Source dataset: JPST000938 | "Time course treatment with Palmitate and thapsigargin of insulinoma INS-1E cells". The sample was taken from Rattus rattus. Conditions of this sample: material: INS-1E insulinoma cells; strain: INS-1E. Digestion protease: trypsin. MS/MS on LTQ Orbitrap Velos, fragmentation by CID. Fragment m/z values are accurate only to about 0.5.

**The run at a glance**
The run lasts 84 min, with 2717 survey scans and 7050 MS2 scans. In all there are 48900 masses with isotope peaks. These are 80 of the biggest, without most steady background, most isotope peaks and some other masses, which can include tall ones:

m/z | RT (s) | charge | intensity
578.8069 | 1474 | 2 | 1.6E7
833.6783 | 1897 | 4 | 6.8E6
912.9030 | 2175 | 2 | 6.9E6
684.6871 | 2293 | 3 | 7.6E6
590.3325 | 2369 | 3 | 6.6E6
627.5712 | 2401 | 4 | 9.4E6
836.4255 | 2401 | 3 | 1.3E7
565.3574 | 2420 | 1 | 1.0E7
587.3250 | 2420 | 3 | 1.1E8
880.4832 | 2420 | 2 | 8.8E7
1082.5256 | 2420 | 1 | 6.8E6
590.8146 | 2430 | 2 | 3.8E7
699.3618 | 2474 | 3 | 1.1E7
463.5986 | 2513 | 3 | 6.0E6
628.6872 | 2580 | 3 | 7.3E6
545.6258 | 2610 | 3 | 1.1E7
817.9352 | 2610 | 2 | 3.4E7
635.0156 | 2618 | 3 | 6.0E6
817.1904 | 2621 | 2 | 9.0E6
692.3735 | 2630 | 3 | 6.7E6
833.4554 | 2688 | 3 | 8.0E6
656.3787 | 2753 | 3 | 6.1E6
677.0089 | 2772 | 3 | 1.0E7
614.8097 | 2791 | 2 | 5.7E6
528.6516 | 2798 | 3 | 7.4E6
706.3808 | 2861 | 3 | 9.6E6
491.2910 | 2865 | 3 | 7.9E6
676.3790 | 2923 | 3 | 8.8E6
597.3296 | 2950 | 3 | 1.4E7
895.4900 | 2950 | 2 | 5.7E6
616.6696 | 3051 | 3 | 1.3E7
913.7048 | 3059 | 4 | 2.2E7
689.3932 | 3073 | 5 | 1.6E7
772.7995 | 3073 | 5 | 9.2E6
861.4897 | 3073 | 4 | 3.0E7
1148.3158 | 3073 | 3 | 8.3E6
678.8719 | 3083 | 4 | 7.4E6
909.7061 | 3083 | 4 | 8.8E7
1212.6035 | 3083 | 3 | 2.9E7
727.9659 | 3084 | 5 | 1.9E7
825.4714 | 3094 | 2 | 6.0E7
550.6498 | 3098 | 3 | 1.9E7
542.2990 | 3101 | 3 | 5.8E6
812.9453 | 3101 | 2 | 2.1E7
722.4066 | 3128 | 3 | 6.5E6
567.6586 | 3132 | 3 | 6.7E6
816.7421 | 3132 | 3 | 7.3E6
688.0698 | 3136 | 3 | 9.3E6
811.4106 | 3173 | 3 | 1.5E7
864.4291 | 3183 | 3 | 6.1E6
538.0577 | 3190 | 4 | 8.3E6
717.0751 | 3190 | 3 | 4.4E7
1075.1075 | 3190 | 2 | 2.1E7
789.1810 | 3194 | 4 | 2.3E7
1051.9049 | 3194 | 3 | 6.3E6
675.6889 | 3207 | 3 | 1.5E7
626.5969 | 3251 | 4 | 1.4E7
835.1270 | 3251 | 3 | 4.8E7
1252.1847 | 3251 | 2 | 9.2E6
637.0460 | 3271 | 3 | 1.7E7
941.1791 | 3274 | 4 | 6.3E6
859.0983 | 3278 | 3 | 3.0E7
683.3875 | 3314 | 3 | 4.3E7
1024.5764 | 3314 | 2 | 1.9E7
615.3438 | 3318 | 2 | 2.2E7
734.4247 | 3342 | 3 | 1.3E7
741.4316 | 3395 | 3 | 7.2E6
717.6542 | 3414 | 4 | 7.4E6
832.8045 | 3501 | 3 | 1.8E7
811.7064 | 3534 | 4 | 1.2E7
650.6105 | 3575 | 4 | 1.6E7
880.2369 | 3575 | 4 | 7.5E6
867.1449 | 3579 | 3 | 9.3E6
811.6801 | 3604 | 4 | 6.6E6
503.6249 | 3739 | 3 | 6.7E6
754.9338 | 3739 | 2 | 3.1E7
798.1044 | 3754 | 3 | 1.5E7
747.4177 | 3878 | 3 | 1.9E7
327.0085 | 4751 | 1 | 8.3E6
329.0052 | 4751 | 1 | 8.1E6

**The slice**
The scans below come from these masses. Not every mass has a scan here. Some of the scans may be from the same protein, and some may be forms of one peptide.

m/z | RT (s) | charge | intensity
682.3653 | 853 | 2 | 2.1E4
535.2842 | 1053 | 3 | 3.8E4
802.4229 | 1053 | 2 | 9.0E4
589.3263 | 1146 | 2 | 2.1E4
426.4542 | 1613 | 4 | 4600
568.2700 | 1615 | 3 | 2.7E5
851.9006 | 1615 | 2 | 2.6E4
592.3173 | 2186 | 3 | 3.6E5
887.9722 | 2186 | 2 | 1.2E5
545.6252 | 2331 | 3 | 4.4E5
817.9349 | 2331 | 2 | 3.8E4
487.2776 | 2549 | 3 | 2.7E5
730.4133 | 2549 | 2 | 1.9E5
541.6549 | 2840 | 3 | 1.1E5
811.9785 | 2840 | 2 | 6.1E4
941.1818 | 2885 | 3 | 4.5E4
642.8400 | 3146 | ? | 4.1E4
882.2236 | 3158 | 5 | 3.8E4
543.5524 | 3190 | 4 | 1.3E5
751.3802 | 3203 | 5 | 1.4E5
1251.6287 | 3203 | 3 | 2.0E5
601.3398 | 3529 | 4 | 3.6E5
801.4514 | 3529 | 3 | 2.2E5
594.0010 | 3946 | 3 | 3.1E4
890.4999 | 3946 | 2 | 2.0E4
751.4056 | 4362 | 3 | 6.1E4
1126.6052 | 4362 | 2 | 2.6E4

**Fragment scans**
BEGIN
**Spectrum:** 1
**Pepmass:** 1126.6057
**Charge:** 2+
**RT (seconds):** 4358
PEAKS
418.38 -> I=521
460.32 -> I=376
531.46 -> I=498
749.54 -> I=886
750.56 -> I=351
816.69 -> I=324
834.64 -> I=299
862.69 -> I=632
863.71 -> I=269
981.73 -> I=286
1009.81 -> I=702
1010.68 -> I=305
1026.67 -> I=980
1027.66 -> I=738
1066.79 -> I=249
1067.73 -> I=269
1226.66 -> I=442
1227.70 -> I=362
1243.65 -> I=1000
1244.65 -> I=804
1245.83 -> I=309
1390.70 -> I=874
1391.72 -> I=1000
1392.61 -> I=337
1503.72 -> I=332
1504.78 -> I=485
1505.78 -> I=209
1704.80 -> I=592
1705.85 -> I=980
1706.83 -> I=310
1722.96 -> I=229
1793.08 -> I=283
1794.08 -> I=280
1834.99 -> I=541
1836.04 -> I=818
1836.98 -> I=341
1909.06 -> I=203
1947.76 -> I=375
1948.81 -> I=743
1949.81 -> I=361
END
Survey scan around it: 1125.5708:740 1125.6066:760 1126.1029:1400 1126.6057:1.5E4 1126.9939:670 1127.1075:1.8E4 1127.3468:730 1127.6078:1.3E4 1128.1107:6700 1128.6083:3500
Explained peaks:
y4: 460.32
y7 +LQD: 816.69
y9 +PL: 1026.67
y11 +GC(+57.02): 1243.65
y12 +F: 1390.70
y13 +L: 1503.72
y15 +LW(+31.99): 1834.99
b1 +(+304.21)-L: 418.38
b2 +L: 531.46
b3 +W(+31.99): 749.54
b4 +L: 862.69
b5 +F: 1009.81
b6 +G: 1066.79
b7 +C(+57.02): 1226.66
b12: 1793.08
a4: 834.64
a5: 981.73
b3+i: 750.56
b4+i: 863.71
b5+i: 1010.68
y9+i: 1027.66
b7+i: 1227.70
y11+i: 1244.65
b12+i: 1794.08
Sequences that fit:
  (+304.21)-LLW(+31.99)LFGC(+57.02)PLLQDDVAR (prob. 0.90)
Source protein: Phosphoribosylformylglycinamidine synthase (Pfas, D4AB17, Rattus norvegicus)

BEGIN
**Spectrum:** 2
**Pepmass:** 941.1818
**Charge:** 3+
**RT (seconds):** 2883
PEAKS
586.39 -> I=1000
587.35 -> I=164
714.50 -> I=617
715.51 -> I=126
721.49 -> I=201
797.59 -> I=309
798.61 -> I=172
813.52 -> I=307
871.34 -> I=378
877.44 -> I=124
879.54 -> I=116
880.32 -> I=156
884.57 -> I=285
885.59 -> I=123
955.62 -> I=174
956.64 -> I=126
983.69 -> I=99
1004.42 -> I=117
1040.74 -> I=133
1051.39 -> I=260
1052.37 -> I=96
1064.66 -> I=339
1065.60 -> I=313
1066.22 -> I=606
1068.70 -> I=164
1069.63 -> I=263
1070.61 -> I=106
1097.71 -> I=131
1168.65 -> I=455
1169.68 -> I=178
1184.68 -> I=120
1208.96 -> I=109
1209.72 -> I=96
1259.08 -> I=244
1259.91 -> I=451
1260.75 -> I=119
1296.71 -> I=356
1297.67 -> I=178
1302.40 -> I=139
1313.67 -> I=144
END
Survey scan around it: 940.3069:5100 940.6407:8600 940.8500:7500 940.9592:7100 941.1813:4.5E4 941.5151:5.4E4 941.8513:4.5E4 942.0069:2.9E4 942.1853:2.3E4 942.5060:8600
Explained peaks:
y7: 797.59
y8 +S: 884.57
y9 +A: 955.62
y10 +L: 1068.70
y13^2 +QK(+304.21)E: 879.54
y16^2 +VED: 1051.39
y19^2 +LSD: 1208.96
b4: 721.49
b7 +VED: 1064.66
b10^2 +QK(+304.21)E: 877.44
y7+i: 798.61
y8+i: 885.59
y9+i: 956.64
Sequences that fit:
  (+304.21)-TLSDVEDQK(+304.21)ELASPVSPELR (prob. 0.90)
Source protein: E3 ubiquitin-protein ligase UBR4 (Ubr4, Q2TL32, Rattus norvegicus)

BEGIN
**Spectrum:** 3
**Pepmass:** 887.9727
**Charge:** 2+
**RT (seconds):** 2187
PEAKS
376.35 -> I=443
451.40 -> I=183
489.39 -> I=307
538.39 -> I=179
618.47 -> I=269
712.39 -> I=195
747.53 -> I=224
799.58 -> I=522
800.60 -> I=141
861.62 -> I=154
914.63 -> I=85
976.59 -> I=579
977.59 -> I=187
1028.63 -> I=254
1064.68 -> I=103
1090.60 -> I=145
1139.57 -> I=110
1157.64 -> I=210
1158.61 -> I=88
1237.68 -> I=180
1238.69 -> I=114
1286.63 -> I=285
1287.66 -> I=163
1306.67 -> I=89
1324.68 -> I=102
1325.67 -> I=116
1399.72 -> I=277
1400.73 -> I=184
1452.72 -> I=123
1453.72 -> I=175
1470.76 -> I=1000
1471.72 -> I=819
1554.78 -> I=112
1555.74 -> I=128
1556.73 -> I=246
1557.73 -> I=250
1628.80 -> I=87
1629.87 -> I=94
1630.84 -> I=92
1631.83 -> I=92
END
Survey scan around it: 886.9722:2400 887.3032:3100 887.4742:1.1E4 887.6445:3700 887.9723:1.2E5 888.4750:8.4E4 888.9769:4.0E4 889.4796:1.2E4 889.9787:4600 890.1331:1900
Explained peaks:
y1 +K(+304.21): 451.40
y2 +S: 538.39
y4 +NF: 799.58
y5 +N(+0.98): 914.63
y6 +N: 1028.63
y7 +E: 1157.64
y8 +E: 1286.63
y9 +I: 1399.72
b1 +(+304.21)-A: 376.35
b2 +I: 489.39
b3 +E: 618.47
b4 +E: 747.53
b5 +N: 861.62
b6 +N(+0.98): 976.59
b7 +N: 1090.60
b8 +F: 1237.68
b9 +S: 1324.68
y7-H2O: 1139.57
b9-H2O: 1306.67
y4+i: 800.60
b6+i: 977.59
y7+i: 1158.61
b8+i: 1238.69
y8+i: 1287.66
y9+i: 1400.73
Sequences that fit:
  (+304.21)-AIEENN(+0.98)NFSK(+304.21) (prob. 0.50)
  (+304.21)-ALEENN(+0.98)NFSK(+304.21) (prob. 0.50)
Source protein: Stathmin (Stmn1, P13668, Rattus norvegicus) (or a close relative)

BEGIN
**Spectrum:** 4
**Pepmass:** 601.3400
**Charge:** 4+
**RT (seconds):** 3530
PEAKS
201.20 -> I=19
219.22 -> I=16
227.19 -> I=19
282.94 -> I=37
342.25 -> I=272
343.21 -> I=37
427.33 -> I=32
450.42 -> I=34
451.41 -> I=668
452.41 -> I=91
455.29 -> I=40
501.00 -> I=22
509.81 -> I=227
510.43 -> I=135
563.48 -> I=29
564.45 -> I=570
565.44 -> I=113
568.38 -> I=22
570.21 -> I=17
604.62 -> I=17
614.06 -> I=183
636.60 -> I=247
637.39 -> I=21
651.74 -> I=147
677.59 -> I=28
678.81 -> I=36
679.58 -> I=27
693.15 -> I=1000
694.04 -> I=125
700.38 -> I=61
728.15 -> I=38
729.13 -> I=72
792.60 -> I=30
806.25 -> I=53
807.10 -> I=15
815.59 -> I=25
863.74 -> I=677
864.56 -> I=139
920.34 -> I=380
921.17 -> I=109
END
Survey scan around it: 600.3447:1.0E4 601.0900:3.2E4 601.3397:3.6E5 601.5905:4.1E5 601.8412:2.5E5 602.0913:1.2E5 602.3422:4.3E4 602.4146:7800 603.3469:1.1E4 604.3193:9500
Explained peaks:
y1 +K(+304.21): 451.41
y2 +L: 564.45
y2^2: 282.94
y3 +I: 677.59
y4 +D: 792.60
y6^2 +PE: 509.81
b4: 815.59
b8^2: 636.60
b9^2 +I: 693.15
b11^2 +PE: 806.25
b12^2 +D: 863.74
b13^2 +I: 920.34
y1+i: 452.41
y2+i: 565.44
Sequences that fit:
  (+304.21)-LHLFPDEDIPEDILK(+304.21) (prob. 0.99)
Source protein: Large ribosomal subunit protein uL13m (Mrpl13, F7FDQ1, Rattus norvegicus)

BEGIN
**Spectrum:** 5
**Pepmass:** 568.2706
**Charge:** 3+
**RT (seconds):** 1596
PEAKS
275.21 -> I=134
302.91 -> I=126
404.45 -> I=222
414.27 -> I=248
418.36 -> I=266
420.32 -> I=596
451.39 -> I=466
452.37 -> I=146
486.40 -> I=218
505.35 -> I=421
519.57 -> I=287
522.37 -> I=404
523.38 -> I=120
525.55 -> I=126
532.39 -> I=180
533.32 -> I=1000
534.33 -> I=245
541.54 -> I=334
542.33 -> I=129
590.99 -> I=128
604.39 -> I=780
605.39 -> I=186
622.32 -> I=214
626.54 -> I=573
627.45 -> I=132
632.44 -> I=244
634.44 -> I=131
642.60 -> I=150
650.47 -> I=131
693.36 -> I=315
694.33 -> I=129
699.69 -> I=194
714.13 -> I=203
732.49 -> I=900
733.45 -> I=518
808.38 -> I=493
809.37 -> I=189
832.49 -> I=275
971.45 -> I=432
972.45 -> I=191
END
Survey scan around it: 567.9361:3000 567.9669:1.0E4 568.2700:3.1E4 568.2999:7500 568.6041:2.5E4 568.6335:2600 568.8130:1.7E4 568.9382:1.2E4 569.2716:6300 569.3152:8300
Explained peaks:
y3 +HEE: 414.27
y5 +AH: 622.32
y6 +A: 693.36
y7 +D: 808.38
y8 +Y: 971.45
y8^2: 486.40
y11^2 +LAQ: 642.60
b1 +(+304.21)-D: 420.32
b2 +L: 533.32
b3 +A: 604.39
b4 +Q: 732.49
b7^2 +YDA: 541.54
b10^2 +AHH: 714.13
b11^3 +E: 519.57
b7-H2O^2: 532.39
a2: 505.35
b2+i: 534.33
b3+i: 605.39
y6+i: 694.33
b4+i: 733.45
y7+i: 809.37
y8+i: 972.45
Sequences that fit:
  (+304.21)-DLAQYDAAHHEE (prob. 0.99)
Source protein: Nucleobindin-1 (Nucb1, Q63083, Rattus norvegicus)

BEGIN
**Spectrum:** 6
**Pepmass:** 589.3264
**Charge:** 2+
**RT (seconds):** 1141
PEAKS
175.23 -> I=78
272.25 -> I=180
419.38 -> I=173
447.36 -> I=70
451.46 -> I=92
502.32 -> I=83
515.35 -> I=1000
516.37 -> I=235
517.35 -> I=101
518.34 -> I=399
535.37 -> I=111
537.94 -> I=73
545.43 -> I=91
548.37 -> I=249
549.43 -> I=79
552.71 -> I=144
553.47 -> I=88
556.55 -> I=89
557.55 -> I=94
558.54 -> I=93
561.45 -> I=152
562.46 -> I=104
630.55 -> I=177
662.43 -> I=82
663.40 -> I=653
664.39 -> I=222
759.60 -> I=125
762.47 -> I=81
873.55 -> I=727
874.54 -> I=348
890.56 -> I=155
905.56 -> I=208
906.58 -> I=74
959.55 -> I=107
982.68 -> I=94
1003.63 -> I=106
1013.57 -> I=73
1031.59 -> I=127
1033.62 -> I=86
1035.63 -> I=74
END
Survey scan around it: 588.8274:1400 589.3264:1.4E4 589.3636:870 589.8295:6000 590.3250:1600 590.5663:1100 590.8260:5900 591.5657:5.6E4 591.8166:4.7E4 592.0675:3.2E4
Explained peaks:
y1 +R: 175.23
y4 +VQL: 515.35
y5 +D: 630.55
y6 +E: 759.60
b1 +(+304.21)-N: 419.38
b2 +E: 548.37
b3 +D: 663.40
b4 +V: 762.47
b5 +Q: 890.56
b6 +L: 1003.63
b5-NH3: 873.55
y4+i: 516.37
b2+i: 549.43
b3+i: 664.39
b5-NH3+i: 874.54
Sequences that fit:
  (+304.21)-NEDVQLR (prob. 0.99)
Source protein: Protein phosphatase 2 scaffold subunit A alpha (Ppp2r1a, A0ABK0M661, Rattus norvegicus)

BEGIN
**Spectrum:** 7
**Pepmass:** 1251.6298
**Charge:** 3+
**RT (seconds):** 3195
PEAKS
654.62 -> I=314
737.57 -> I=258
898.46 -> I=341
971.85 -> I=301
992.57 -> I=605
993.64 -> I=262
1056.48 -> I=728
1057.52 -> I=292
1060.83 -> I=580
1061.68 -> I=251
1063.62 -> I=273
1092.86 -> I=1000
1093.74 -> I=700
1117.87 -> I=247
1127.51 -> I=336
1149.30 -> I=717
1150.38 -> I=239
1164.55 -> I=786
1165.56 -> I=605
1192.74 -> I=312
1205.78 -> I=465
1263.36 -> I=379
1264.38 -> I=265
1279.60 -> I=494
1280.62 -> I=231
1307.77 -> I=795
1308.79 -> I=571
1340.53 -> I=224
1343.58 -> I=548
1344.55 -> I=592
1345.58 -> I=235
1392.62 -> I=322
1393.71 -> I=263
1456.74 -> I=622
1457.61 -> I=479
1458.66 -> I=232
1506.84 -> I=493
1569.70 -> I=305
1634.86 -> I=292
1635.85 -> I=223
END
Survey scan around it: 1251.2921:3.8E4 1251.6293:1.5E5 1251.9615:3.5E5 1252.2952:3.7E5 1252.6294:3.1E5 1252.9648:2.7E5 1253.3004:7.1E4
Explained peaks:
y7: 898.46
y9 +GT: 1056.48
y10 +A: 1127.51
y12 +DT: 1343.58
y13 +L: 1456.74
y14 +I: 1569.70
b1 +(+304.21)-K(+304.21): 737.57
b5: 1192.74
b6 +D: 1307.77
b6^2: 654.62
b8 +AQ: 1506.84
b9 +Q: 1634.86
b13^2: 1092.86
b14^2 +I: 1149.30
b15^2 +L: 1205.78
b16^2 +D: 1263.36
b18-H2O^2 or b18-NH3^2: 1340.53
y9+i: 1057.52
b6+i: 1308.79
y13+i: 1457.61
b9+i: 1635.85
Sequences that fit:
  (+304.21)-K(+304.21)QVEVDAQQC(+57.02)M(+15.99)LEILDTAGTEQFTAM(+15.99)R (prob. 0.99)
Source protein: Ras-related protein Rap-1b (Rap1b, Q62636, Rattus norvegicus)

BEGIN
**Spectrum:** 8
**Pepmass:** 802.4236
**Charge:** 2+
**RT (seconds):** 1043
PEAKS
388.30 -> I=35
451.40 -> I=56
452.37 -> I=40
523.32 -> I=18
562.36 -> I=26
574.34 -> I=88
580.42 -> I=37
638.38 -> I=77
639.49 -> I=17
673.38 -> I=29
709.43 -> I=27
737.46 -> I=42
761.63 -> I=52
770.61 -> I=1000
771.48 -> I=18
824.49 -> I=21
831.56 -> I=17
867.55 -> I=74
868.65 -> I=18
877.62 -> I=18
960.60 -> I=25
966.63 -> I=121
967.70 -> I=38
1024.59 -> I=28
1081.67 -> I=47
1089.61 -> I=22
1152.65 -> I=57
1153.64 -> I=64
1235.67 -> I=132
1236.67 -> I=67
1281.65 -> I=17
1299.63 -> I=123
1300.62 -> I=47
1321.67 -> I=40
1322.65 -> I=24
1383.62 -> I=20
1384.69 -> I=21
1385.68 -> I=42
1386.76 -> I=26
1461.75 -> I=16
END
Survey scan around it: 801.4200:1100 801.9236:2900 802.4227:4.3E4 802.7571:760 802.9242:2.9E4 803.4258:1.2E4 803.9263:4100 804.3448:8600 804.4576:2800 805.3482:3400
Explained peaks:
y1 +K(+304.21): 451.40
y2 +E: 580.42
y6: 966.63
y7 +D: 1081.67
y8 +A: 1152.65
b1 +(+304.21)-M(+15.99): 452.37
b2 +A: 523.32
b3 +D: 638.38
b4 +V: 737.46
b5 +S: 824.49
b7 +AE: 1024.59
b8 +E: 1153.64
y2-H2O: 562.36
b6-H2O: 877.62
b3+i: 639.49
y6+i: 967.70
Sequences that fit:
  (+304.21)-M(+15.99)ADVSAEEK(+304.21) (prob. 0.99)
Source protein: Ubiquitin-associated domain-containing protein 1 (Ubac1, Q5XIR9, Rattus norvegicus)

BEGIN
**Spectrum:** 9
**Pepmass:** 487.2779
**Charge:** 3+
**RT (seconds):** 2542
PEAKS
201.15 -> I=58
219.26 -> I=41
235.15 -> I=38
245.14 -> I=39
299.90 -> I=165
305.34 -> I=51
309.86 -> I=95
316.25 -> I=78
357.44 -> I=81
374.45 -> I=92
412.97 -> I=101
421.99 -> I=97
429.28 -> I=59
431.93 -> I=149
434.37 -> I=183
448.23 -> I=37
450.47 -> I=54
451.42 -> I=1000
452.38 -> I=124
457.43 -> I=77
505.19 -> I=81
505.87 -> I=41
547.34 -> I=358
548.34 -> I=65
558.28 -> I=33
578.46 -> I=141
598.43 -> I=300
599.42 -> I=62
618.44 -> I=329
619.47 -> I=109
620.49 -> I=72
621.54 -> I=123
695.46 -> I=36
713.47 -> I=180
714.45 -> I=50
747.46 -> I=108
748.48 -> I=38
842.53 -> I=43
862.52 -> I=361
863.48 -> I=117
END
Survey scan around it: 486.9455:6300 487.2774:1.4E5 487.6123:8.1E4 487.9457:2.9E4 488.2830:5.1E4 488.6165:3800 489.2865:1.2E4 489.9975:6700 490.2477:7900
Explained peaks:
y1 +K(+304.21): 451.42
y2 +F: 598.43
y2^2: 299.90
y3 +D: 713.47
y3^2: 357.44
y4 +Q(+0.98): 842.53
y4^2: 421.99
y5^2 +A: 457.43
b2 +(+304.21)-EI: 547.34
b3 +A: 618.44
b3^2: 309.86
b4 +Q(+0.98): 747.46
b4^2: 374.45
b5 +D: 862.52
b5^2: 431.93
y3-H2O: 695.46
y4-H2O^2: 412.97
b1 or y1-NH3: 434.37
y1+i: 452.38
b2+i: 548.34
y2+i: 599.42
b3+i: 619.47
y3+i: 714.45
b4+i: 748.48
b5+i: 863.48
Sequences that fit:
  (+304.21)-EIAQ(+0.98)DFK(+304.21) (prob. 0.99)
Source protein: Histone H3.1 (Q6LED0, Rattus norvegicus) (or a close relative)

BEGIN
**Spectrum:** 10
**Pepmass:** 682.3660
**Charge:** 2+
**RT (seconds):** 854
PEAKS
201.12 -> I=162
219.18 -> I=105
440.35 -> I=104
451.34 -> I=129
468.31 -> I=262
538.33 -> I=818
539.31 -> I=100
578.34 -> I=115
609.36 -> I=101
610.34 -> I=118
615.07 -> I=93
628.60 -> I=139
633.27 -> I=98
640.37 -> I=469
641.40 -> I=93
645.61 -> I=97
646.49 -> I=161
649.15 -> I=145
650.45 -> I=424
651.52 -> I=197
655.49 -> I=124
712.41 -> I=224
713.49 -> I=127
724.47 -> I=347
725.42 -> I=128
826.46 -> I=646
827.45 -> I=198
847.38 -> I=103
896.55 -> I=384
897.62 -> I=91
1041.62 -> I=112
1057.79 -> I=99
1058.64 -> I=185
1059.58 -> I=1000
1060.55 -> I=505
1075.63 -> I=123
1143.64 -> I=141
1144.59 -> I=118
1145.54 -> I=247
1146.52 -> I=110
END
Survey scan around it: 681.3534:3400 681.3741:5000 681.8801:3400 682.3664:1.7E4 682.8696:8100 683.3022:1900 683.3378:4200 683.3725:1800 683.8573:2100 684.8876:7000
Explained peaks:
y1 +K(+304.21): 451.34
y2 +S: 538.33
y4 +AD: 724.47
y6 +GD: 896.55
b1 +(+304.21)-Y: 468.31
b3 +GD: 640.37
b5 +AD: 826.46
a1: 440.35
y2+i: 539.31
b3+i: 641.40
y4+i: 725.42
b5+i: 827.45
y6+i: 897.62
Sequences that fit:
  (+304.21)-YGDADSK(+304.21) (prob. 0.95)
Source protein: Histone-lysine N-methyltransferase 2B (Kmt2b, A0A0G2K1E3, Rattus norvegicus)

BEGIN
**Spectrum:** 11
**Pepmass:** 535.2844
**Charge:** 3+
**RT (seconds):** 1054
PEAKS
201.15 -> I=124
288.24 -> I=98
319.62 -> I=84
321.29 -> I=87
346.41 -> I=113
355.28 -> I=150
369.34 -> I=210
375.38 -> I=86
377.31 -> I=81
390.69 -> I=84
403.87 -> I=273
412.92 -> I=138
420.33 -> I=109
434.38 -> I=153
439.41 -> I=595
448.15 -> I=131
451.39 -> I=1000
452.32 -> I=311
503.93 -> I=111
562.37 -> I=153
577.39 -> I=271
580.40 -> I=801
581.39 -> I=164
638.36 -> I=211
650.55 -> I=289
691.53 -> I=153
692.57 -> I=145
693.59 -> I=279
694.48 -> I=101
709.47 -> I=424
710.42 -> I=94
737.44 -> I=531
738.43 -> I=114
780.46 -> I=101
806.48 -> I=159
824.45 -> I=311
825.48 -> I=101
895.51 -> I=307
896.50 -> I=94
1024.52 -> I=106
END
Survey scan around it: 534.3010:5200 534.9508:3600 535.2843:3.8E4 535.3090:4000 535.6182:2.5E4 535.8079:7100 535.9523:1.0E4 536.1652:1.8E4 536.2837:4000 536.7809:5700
The same neutral mass as scan 8, in a different charge state and at about the same time. Recurring here: scan 8's b3, b4, b5, b7, y1 and y2.
Explained peaks:
y1 +K(+304.21): 451.39
y2 +E: 580.40
y3 +E: 709.47
y3^2: 355.28
y4 +A: 780.46
y4^2: 390.69
b3 +(+304.21)-M(+15.99)AD: 638.36
b4 +V: 737.44
b4^2: 369.34
b5 +S: 824.45
b5^2: 412.92
b6 +A: 895.51
b6^2: 448.15
b7 +E: 1024.52
y2-H2O: 562.37
y3-H2O: 691.53
b5-H2O: 806.48
b5-H2O^2: 403.87
b6-H2O^2: 439.41
b7-H2O^2: 503.93
y5^2 or y1-NH3: 434.38
y2+i: 581.39
y3+i: 710.42
b4+i: 738.43
b5+i: 825.48
b6+i: 896.50
Sequences that fit:
  (+304.21)-M(+15.99)ADVSAEEK(+304.21) (prob. 0.99)
Source protein: Ubiquitin-associated domain-containing protein 1 (Ubac1, Q5XIR9, Rattus norvegicus)

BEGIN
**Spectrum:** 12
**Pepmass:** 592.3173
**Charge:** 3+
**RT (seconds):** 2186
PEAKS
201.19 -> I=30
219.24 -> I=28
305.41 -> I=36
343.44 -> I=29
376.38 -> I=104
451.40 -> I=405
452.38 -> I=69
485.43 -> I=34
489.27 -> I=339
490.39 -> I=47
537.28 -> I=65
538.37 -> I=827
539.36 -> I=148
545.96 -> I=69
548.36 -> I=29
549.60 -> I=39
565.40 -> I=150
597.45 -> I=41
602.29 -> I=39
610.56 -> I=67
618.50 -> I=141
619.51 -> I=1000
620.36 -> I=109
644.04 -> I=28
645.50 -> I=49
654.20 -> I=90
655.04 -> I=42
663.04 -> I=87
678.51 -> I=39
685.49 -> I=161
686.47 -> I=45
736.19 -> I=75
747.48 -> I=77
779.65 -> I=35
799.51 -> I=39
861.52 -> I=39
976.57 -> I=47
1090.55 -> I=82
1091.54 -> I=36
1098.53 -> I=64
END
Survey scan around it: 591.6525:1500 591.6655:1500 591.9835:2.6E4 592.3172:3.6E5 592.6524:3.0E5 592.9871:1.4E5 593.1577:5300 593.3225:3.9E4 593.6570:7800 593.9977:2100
Explained peaks:
y1 +K(+304.21): 451.40
y2 +S: 538.37
y3 +F: 685.49
y3^2: 343.44
y4 +N: 799.51
y8^2: 644.04
b1 +(+304.21)-A: 376.38
b3 +IE: 618.50
b4 +E: 747.48
b5 +N: 861.52
b6 +N(+0.98): 976.57
b7 +N: 1090.55
b7^2: 545.96
b8^2 +F: 619.51
b9^2 +S: 663.04
b8-H2O^2: 610.56
b9-H2O^2: 654.20
y1+i: 452.38
y2+i: 539.36
y3+i: 686.47
b7+i: 1091.54
Sequences that fit:
  (+304.21)-AIEENN(+0.98)NFSK(+304.21) (prob. 0.45)
  (+304.21)-ALEENN(+0.98)NFSK(+304.21) (prob. 0.45)
  (+304.21)-AIEEN(+0.98)NNFSK(+304.21) (prob. 0.05)
Source protein: Stathmin (Stmn1, P13668, Rattus norvegicus) (or a close relative)

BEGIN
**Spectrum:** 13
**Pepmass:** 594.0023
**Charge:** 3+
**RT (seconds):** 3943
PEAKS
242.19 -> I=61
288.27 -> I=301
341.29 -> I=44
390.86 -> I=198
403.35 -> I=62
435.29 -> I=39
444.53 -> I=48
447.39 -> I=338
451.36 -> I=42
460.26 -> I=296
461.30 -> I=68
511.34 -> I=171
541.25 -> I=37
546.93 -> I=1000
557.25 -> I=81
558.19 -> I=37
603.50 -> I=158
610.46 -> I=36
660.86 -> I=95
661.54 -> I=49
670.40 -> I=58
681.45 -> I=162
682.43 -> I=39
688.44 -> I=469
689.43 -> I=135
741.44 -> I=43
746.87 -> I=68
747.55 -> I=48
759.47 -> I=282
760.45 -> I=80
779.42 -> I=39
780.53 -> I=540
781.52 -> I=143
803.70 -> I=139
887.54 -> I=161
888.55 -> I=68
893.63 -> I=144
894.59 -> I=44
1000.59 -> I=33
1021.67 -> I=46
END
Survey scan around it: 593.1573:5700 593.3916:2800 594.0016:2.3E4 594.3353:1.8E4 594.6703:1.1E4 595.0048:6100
Explained peaks:
y2 +IR: 288.27
y3 +D: 403.35
y4 +G: 460.26
y6 +LD: 688.44
y7 +A: 759.47
y8 +Q: 887.54
y8^2: 444.53
y9 +I: 1000.59
b3 +(+304.21)-SFA: 610.46
b4 +A: 681.45
b5 +V: 780.53
b5^2: 390.86
b6 +I: 893.63
b6^2: 447.39
b7 +Q: 1021.67
b8^2 +A: 546.93
b9^2 +L: 603.50
b10^2 +D: 660.86
b12^2 +GD: 746.87
b13^2 +I: 803.70
y5-H2O: 557.25
y6-H2O: 670.40
y7-H2O: 741.44
y8-H2O^2: 435.29
a2 or b7^2: 511.34
y4+i: 461.30
y5-H2O+i: 558.19
b4+i: 682.43
y7+i: 760.45
b5+i: 781.52
y8+i: 888.55
b6+i: 894.59
Sequences that fit:
  (+304.21)-SFAAVIQALDGDIR (prob. 0.99)
Source protein: Squalene synthase (Fdft1, Q02769, Rattus norvegicus)

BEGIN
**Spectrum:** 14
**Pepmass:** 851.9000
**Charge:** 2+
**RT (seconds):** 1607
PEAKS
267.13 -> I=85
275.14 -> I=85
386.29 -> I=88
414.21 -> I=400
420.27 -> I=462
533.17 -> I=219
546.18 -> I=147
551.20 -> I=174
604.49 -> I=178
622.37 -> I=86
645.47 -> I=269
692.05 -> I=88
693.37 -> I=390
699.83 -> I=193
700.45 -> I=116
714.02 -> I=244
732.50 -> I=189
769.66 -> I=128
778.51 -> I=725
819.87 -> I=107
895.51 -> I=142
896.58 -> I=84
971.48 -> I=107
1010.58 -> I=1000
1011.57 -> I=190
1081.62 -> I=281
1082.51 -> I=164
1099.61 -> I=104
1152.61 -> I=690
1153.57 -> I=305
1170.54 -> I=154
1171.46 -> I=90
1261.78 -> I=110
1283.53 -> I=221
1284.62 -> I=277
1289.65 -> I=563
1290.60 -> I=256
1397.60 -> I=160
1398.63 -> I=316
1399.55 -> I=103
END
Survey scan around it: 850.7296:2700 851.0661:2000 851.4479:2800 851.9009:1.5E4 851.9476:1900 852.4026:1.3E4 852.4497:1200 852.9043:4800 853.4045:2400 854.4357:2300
Same neutral mass as scan 5, at another charge and at about the same time. Recurring here: scan 5's b1, b3, b4, b10^2, y3, y5, y6 and y8.
Explained peaks:
y3 +HEE: 414.21
y4 +H: 551.20
y5 +A: 622.37
y6 +A: 693.37
y8 +YD: 971.48
y9 +Q: 1099.61
y10 +A: 1170.54
y11 +L: 1283.53
b1 +(+304.21)-D: 420.27
b3 +LA: 604.49
b4 +Q: 732.50
b5 +Y: 895.51
b6 +D: 1010.58
b7 +A: 1081.62
b8 +A: 1152.61
b9 +H: 1289.65
b9^2: 645.47
b10^2 +H: 714.02
b11^2 +E: 778.51
b5+i: 896.58
b6+i: 1011.57
b8+i: 1153.57
y10+i: 1171.46
b9+i: 1290.60
Sequences that fit:
  (+304.21)-DLAQYDAAHHEE (prob. 0.99)
Source protein: Nucleobindin-1 (Nucb1, Q63083, Rattus norvegicus)

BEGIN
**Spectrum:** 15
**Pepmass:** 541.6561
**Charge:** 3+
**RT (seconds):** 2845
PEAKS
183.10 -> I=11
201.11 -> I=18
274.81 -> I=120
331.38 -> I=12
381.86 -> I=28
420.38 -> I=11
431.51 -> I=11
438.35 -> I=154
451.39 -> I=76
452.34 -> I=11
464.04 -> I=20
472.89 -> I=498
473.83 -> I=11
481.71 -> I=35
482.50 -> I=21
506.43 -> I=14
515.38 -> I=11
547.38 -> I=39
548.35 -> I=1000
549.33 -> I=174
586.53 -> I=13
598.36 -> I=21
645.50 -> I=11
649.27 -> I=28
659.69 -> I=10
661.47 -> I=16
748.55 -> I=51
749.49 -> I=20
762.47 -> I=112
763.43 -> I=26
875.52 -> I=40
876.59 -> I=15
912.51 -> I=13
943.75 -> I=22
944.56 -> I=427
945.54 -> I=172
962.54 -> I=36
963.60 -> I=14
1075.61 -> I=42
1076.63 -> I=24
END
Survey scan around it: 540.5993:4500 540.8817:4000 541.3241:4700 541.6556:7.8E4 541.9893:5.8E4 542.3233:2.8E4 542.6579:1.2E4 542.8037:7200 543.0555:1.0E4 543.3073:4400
Explained peaks:
y1 +K(+304.21): 451.39
y2 +P: 548.35
y2^2: 274.81
y4 +SL: 748.55
b3 +(+304.21)-DND: 649.27
b4 +L: 762.47
b4^2: 381.86
b5 +I: 875.52
b5^2: 438.35
b6 +S: 962.54
b6^2: 481.71
b7 +L: 1075.61
b6-H2O: 944.56
b6-H2O^2: 472.89
y1+i: 452.34
y2+i: 549.33
y4+i: 749.49
b4+i: 763.43
b5+i: 876.59
b6-H2O+i: 945.54
b6+i: 963.60
b7+i: 1076.63
Sequences that fit:
  (+304.21)-DNDLISLPK(+304.21) (prob. 0.99)
Source protein: Ras suppressor protein 1 (Rsu1, A0A8I5ZQM5, Rattus norvegicus)

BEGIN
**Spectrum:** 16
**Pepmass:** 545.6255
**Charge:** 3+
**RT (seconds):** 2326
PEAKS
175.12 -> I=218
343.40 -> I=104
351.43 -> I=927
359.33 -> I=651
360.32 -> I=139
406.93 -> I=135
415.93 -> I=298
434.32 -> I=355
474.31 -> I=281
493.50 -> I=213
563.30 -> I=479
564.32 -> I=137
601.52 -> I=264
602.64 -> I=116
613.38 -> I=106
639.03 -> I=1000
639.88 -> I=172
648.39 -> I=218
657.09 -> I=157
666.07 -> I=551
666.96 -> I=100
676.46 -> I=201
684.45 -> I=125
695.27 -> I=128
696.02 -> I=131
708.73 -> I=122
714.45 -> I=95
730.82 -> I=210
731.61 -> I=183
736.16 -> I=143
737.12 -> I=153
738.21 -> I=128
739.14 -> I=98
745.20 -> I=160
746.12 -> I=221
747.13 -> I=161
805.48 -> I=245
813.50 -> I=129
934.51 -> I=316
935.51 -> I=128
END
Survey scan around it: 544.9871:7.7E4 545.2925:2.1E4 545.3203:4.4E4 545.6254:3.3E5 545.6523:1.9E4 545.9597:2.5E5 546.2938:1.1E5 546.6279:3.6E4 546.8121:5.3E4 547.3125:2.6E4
Explained peaks:
y1 +R: 175.12
y3 +IA: 359.33
y4 +D: 474.31
y6^2 +AR: 351.43
y7^2 +E: 415.93
y10^2 +ELE: 601.52
b1 +(+304.21)-E: 434.32
b2 +E: 563.30
b3 +L: 676.46
b4 +E: 805.48
b5 +E: 934.51
b8^2 +ARD: 639.03
b9^2 +I: 695.27
b10^2 +A: 730.82
y5-NH3: 613.38
y6-NH3: 684.45
y7-NH3: 813.50
y7-H2O^2: 406.93
a3: 648.39
y3+i: 360.32
b2+i: 564.32
b5+i: 935.51
Sequences that fit:
  (+304.21)-EELEEARDIAR (prob. 0.99)
Source protein: Eukaryotic translation initiation factor 4 gamma 1 (Eif4g1, D3ZU13, Rattus norvegicus)

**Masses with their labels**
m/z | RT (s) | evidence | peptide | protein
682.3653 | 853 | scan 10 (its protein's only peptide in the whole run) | (+304.21)-YGDADSK(+304.21) | Kmt2b (rests on one peptide)
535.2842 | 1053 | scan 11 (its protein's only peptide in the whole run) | (+304.21)-M(+15.99)ADVSAEEK(+304.21) | Ubac1 (rests on one peptide)
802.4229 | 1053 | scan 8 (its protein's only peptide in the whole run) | (+304.21)-M(+15.99)ADVSAEEK(+304.21) | Ubac1 (rests on one peptide)
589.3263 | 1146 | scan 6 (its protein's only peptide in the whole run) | (+304.21)-NEDVQLR | Ppp2r1a (rests on one peptide)
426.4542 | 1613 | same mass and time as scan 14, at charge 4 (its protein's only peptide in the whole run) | (+304.21)-DLAQYDAAHHEE | Nucb1 (rests on one peptide)
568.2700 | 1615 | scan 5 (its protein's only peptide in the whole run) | (+304.21)-DLAQYDAAHHEE | Nucb1 (rests on one peptide)
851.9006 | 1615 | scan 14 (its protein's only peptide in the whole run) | (+304.21)-DLAQYDAAHHEE | Nucb1 (rests on one peptide)
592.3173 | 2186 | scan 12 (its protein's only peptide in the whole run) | (+304.21)-AIEENN(+0.98)NFSK(+304.21) (site uncertain) | Stmn1 (or a close relative) (rests on one peptide)
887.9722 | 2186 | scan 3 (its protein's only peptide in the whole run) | (+304.21)-AIEENN(+0.98)NFSK(+304.21) (I or L uncertain) | Stmn1 (or a close relative) (rests on one peptide)
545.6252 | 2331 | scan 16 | (+304.21)-EELEEARDIAR | Eif4g1
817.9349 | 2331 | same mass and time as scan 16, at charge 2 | (+304.21)-EELEEARDIAR | Eif4g1
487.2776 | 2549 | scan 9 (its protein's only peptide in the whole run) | (+304.21)-EIAQ(+0.98)DFK(+304.21) | Histone H3.1 (Q6LED0) (or a close relative) (rests on one peptide)
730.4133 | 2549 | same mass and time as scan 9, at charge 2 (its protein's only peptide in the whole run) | (+304.21)-EIAQ(+0.98)DFK(+304.21) | Histone H3.1 (Q6LED0) (or a close relative) (rests on one peptide)
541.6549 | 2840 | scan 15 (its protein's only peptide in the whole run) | (+304.21)-DNDLISLPK(+304.21) | Rsu1 (rests on one peptide)
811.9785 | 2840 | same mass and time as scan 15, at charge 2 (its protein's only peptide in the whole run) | (+304.21)-DNDLISLPK(+304.21) | Rsu1 (rests on one peptide)
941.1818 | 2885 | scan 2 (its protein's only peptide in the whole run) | (+304.21)-TLSDVEDQK(+304.21)ELASPVSPELR | Ubr4 (rests on one peptide)
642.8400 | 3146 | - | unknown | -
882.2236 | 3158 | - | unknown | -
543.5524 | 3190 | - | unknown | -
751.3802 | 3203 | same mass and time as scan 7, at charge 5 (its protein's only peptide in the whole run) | (+304.21)-K(+304.21)QVEVDAQQC(+57.02)M(+15.99)LEILDTAGTEQFTAM(+15.99)R | Rap1b (rests on one peptide)
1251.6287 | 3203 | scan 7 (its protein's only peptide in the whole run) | (+304.21)-K(+304.21)QVEVDAQQC(+57.02)M(+15.99)LEILDTAGTEQFTAM(+15.99)R | Rap1b (rests on one peptide)
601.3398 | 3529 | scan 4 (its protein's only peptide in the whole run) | (+304.21)-LHLFPDEDIPEDILK(+304.21) | Mrpl13 (rests on one peptide)
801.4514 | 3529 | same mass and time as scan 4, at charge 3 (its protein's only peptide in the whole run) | (+304.21)-LHLFPDEDIPEDILK(+304.21) | Mrpl13 (rests on one peptide)
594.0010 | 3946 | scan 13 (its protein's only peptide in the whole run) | (+304.21)-SFAAVIQALDGDIR | Fdft1 (rests on one peptide)
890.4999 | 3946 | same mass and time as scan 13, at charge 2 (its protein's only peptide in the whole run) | (+304.21)-SFAAVIQALDGDIR | Fdft1 (rests on one peptide)
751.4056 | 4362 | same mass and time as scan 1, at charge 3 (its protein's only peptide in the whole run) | (+304.21)-LLW(+31.99)LFGC(+57.02)PLLQDDVAR | Pfas (rests on one peptide)
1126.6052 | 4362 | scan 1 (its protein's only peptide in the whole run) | (+304.21)-LLW(+31.99)LFGC(+57.02)PLLQDDVAR | Pfas (rests on one peptide)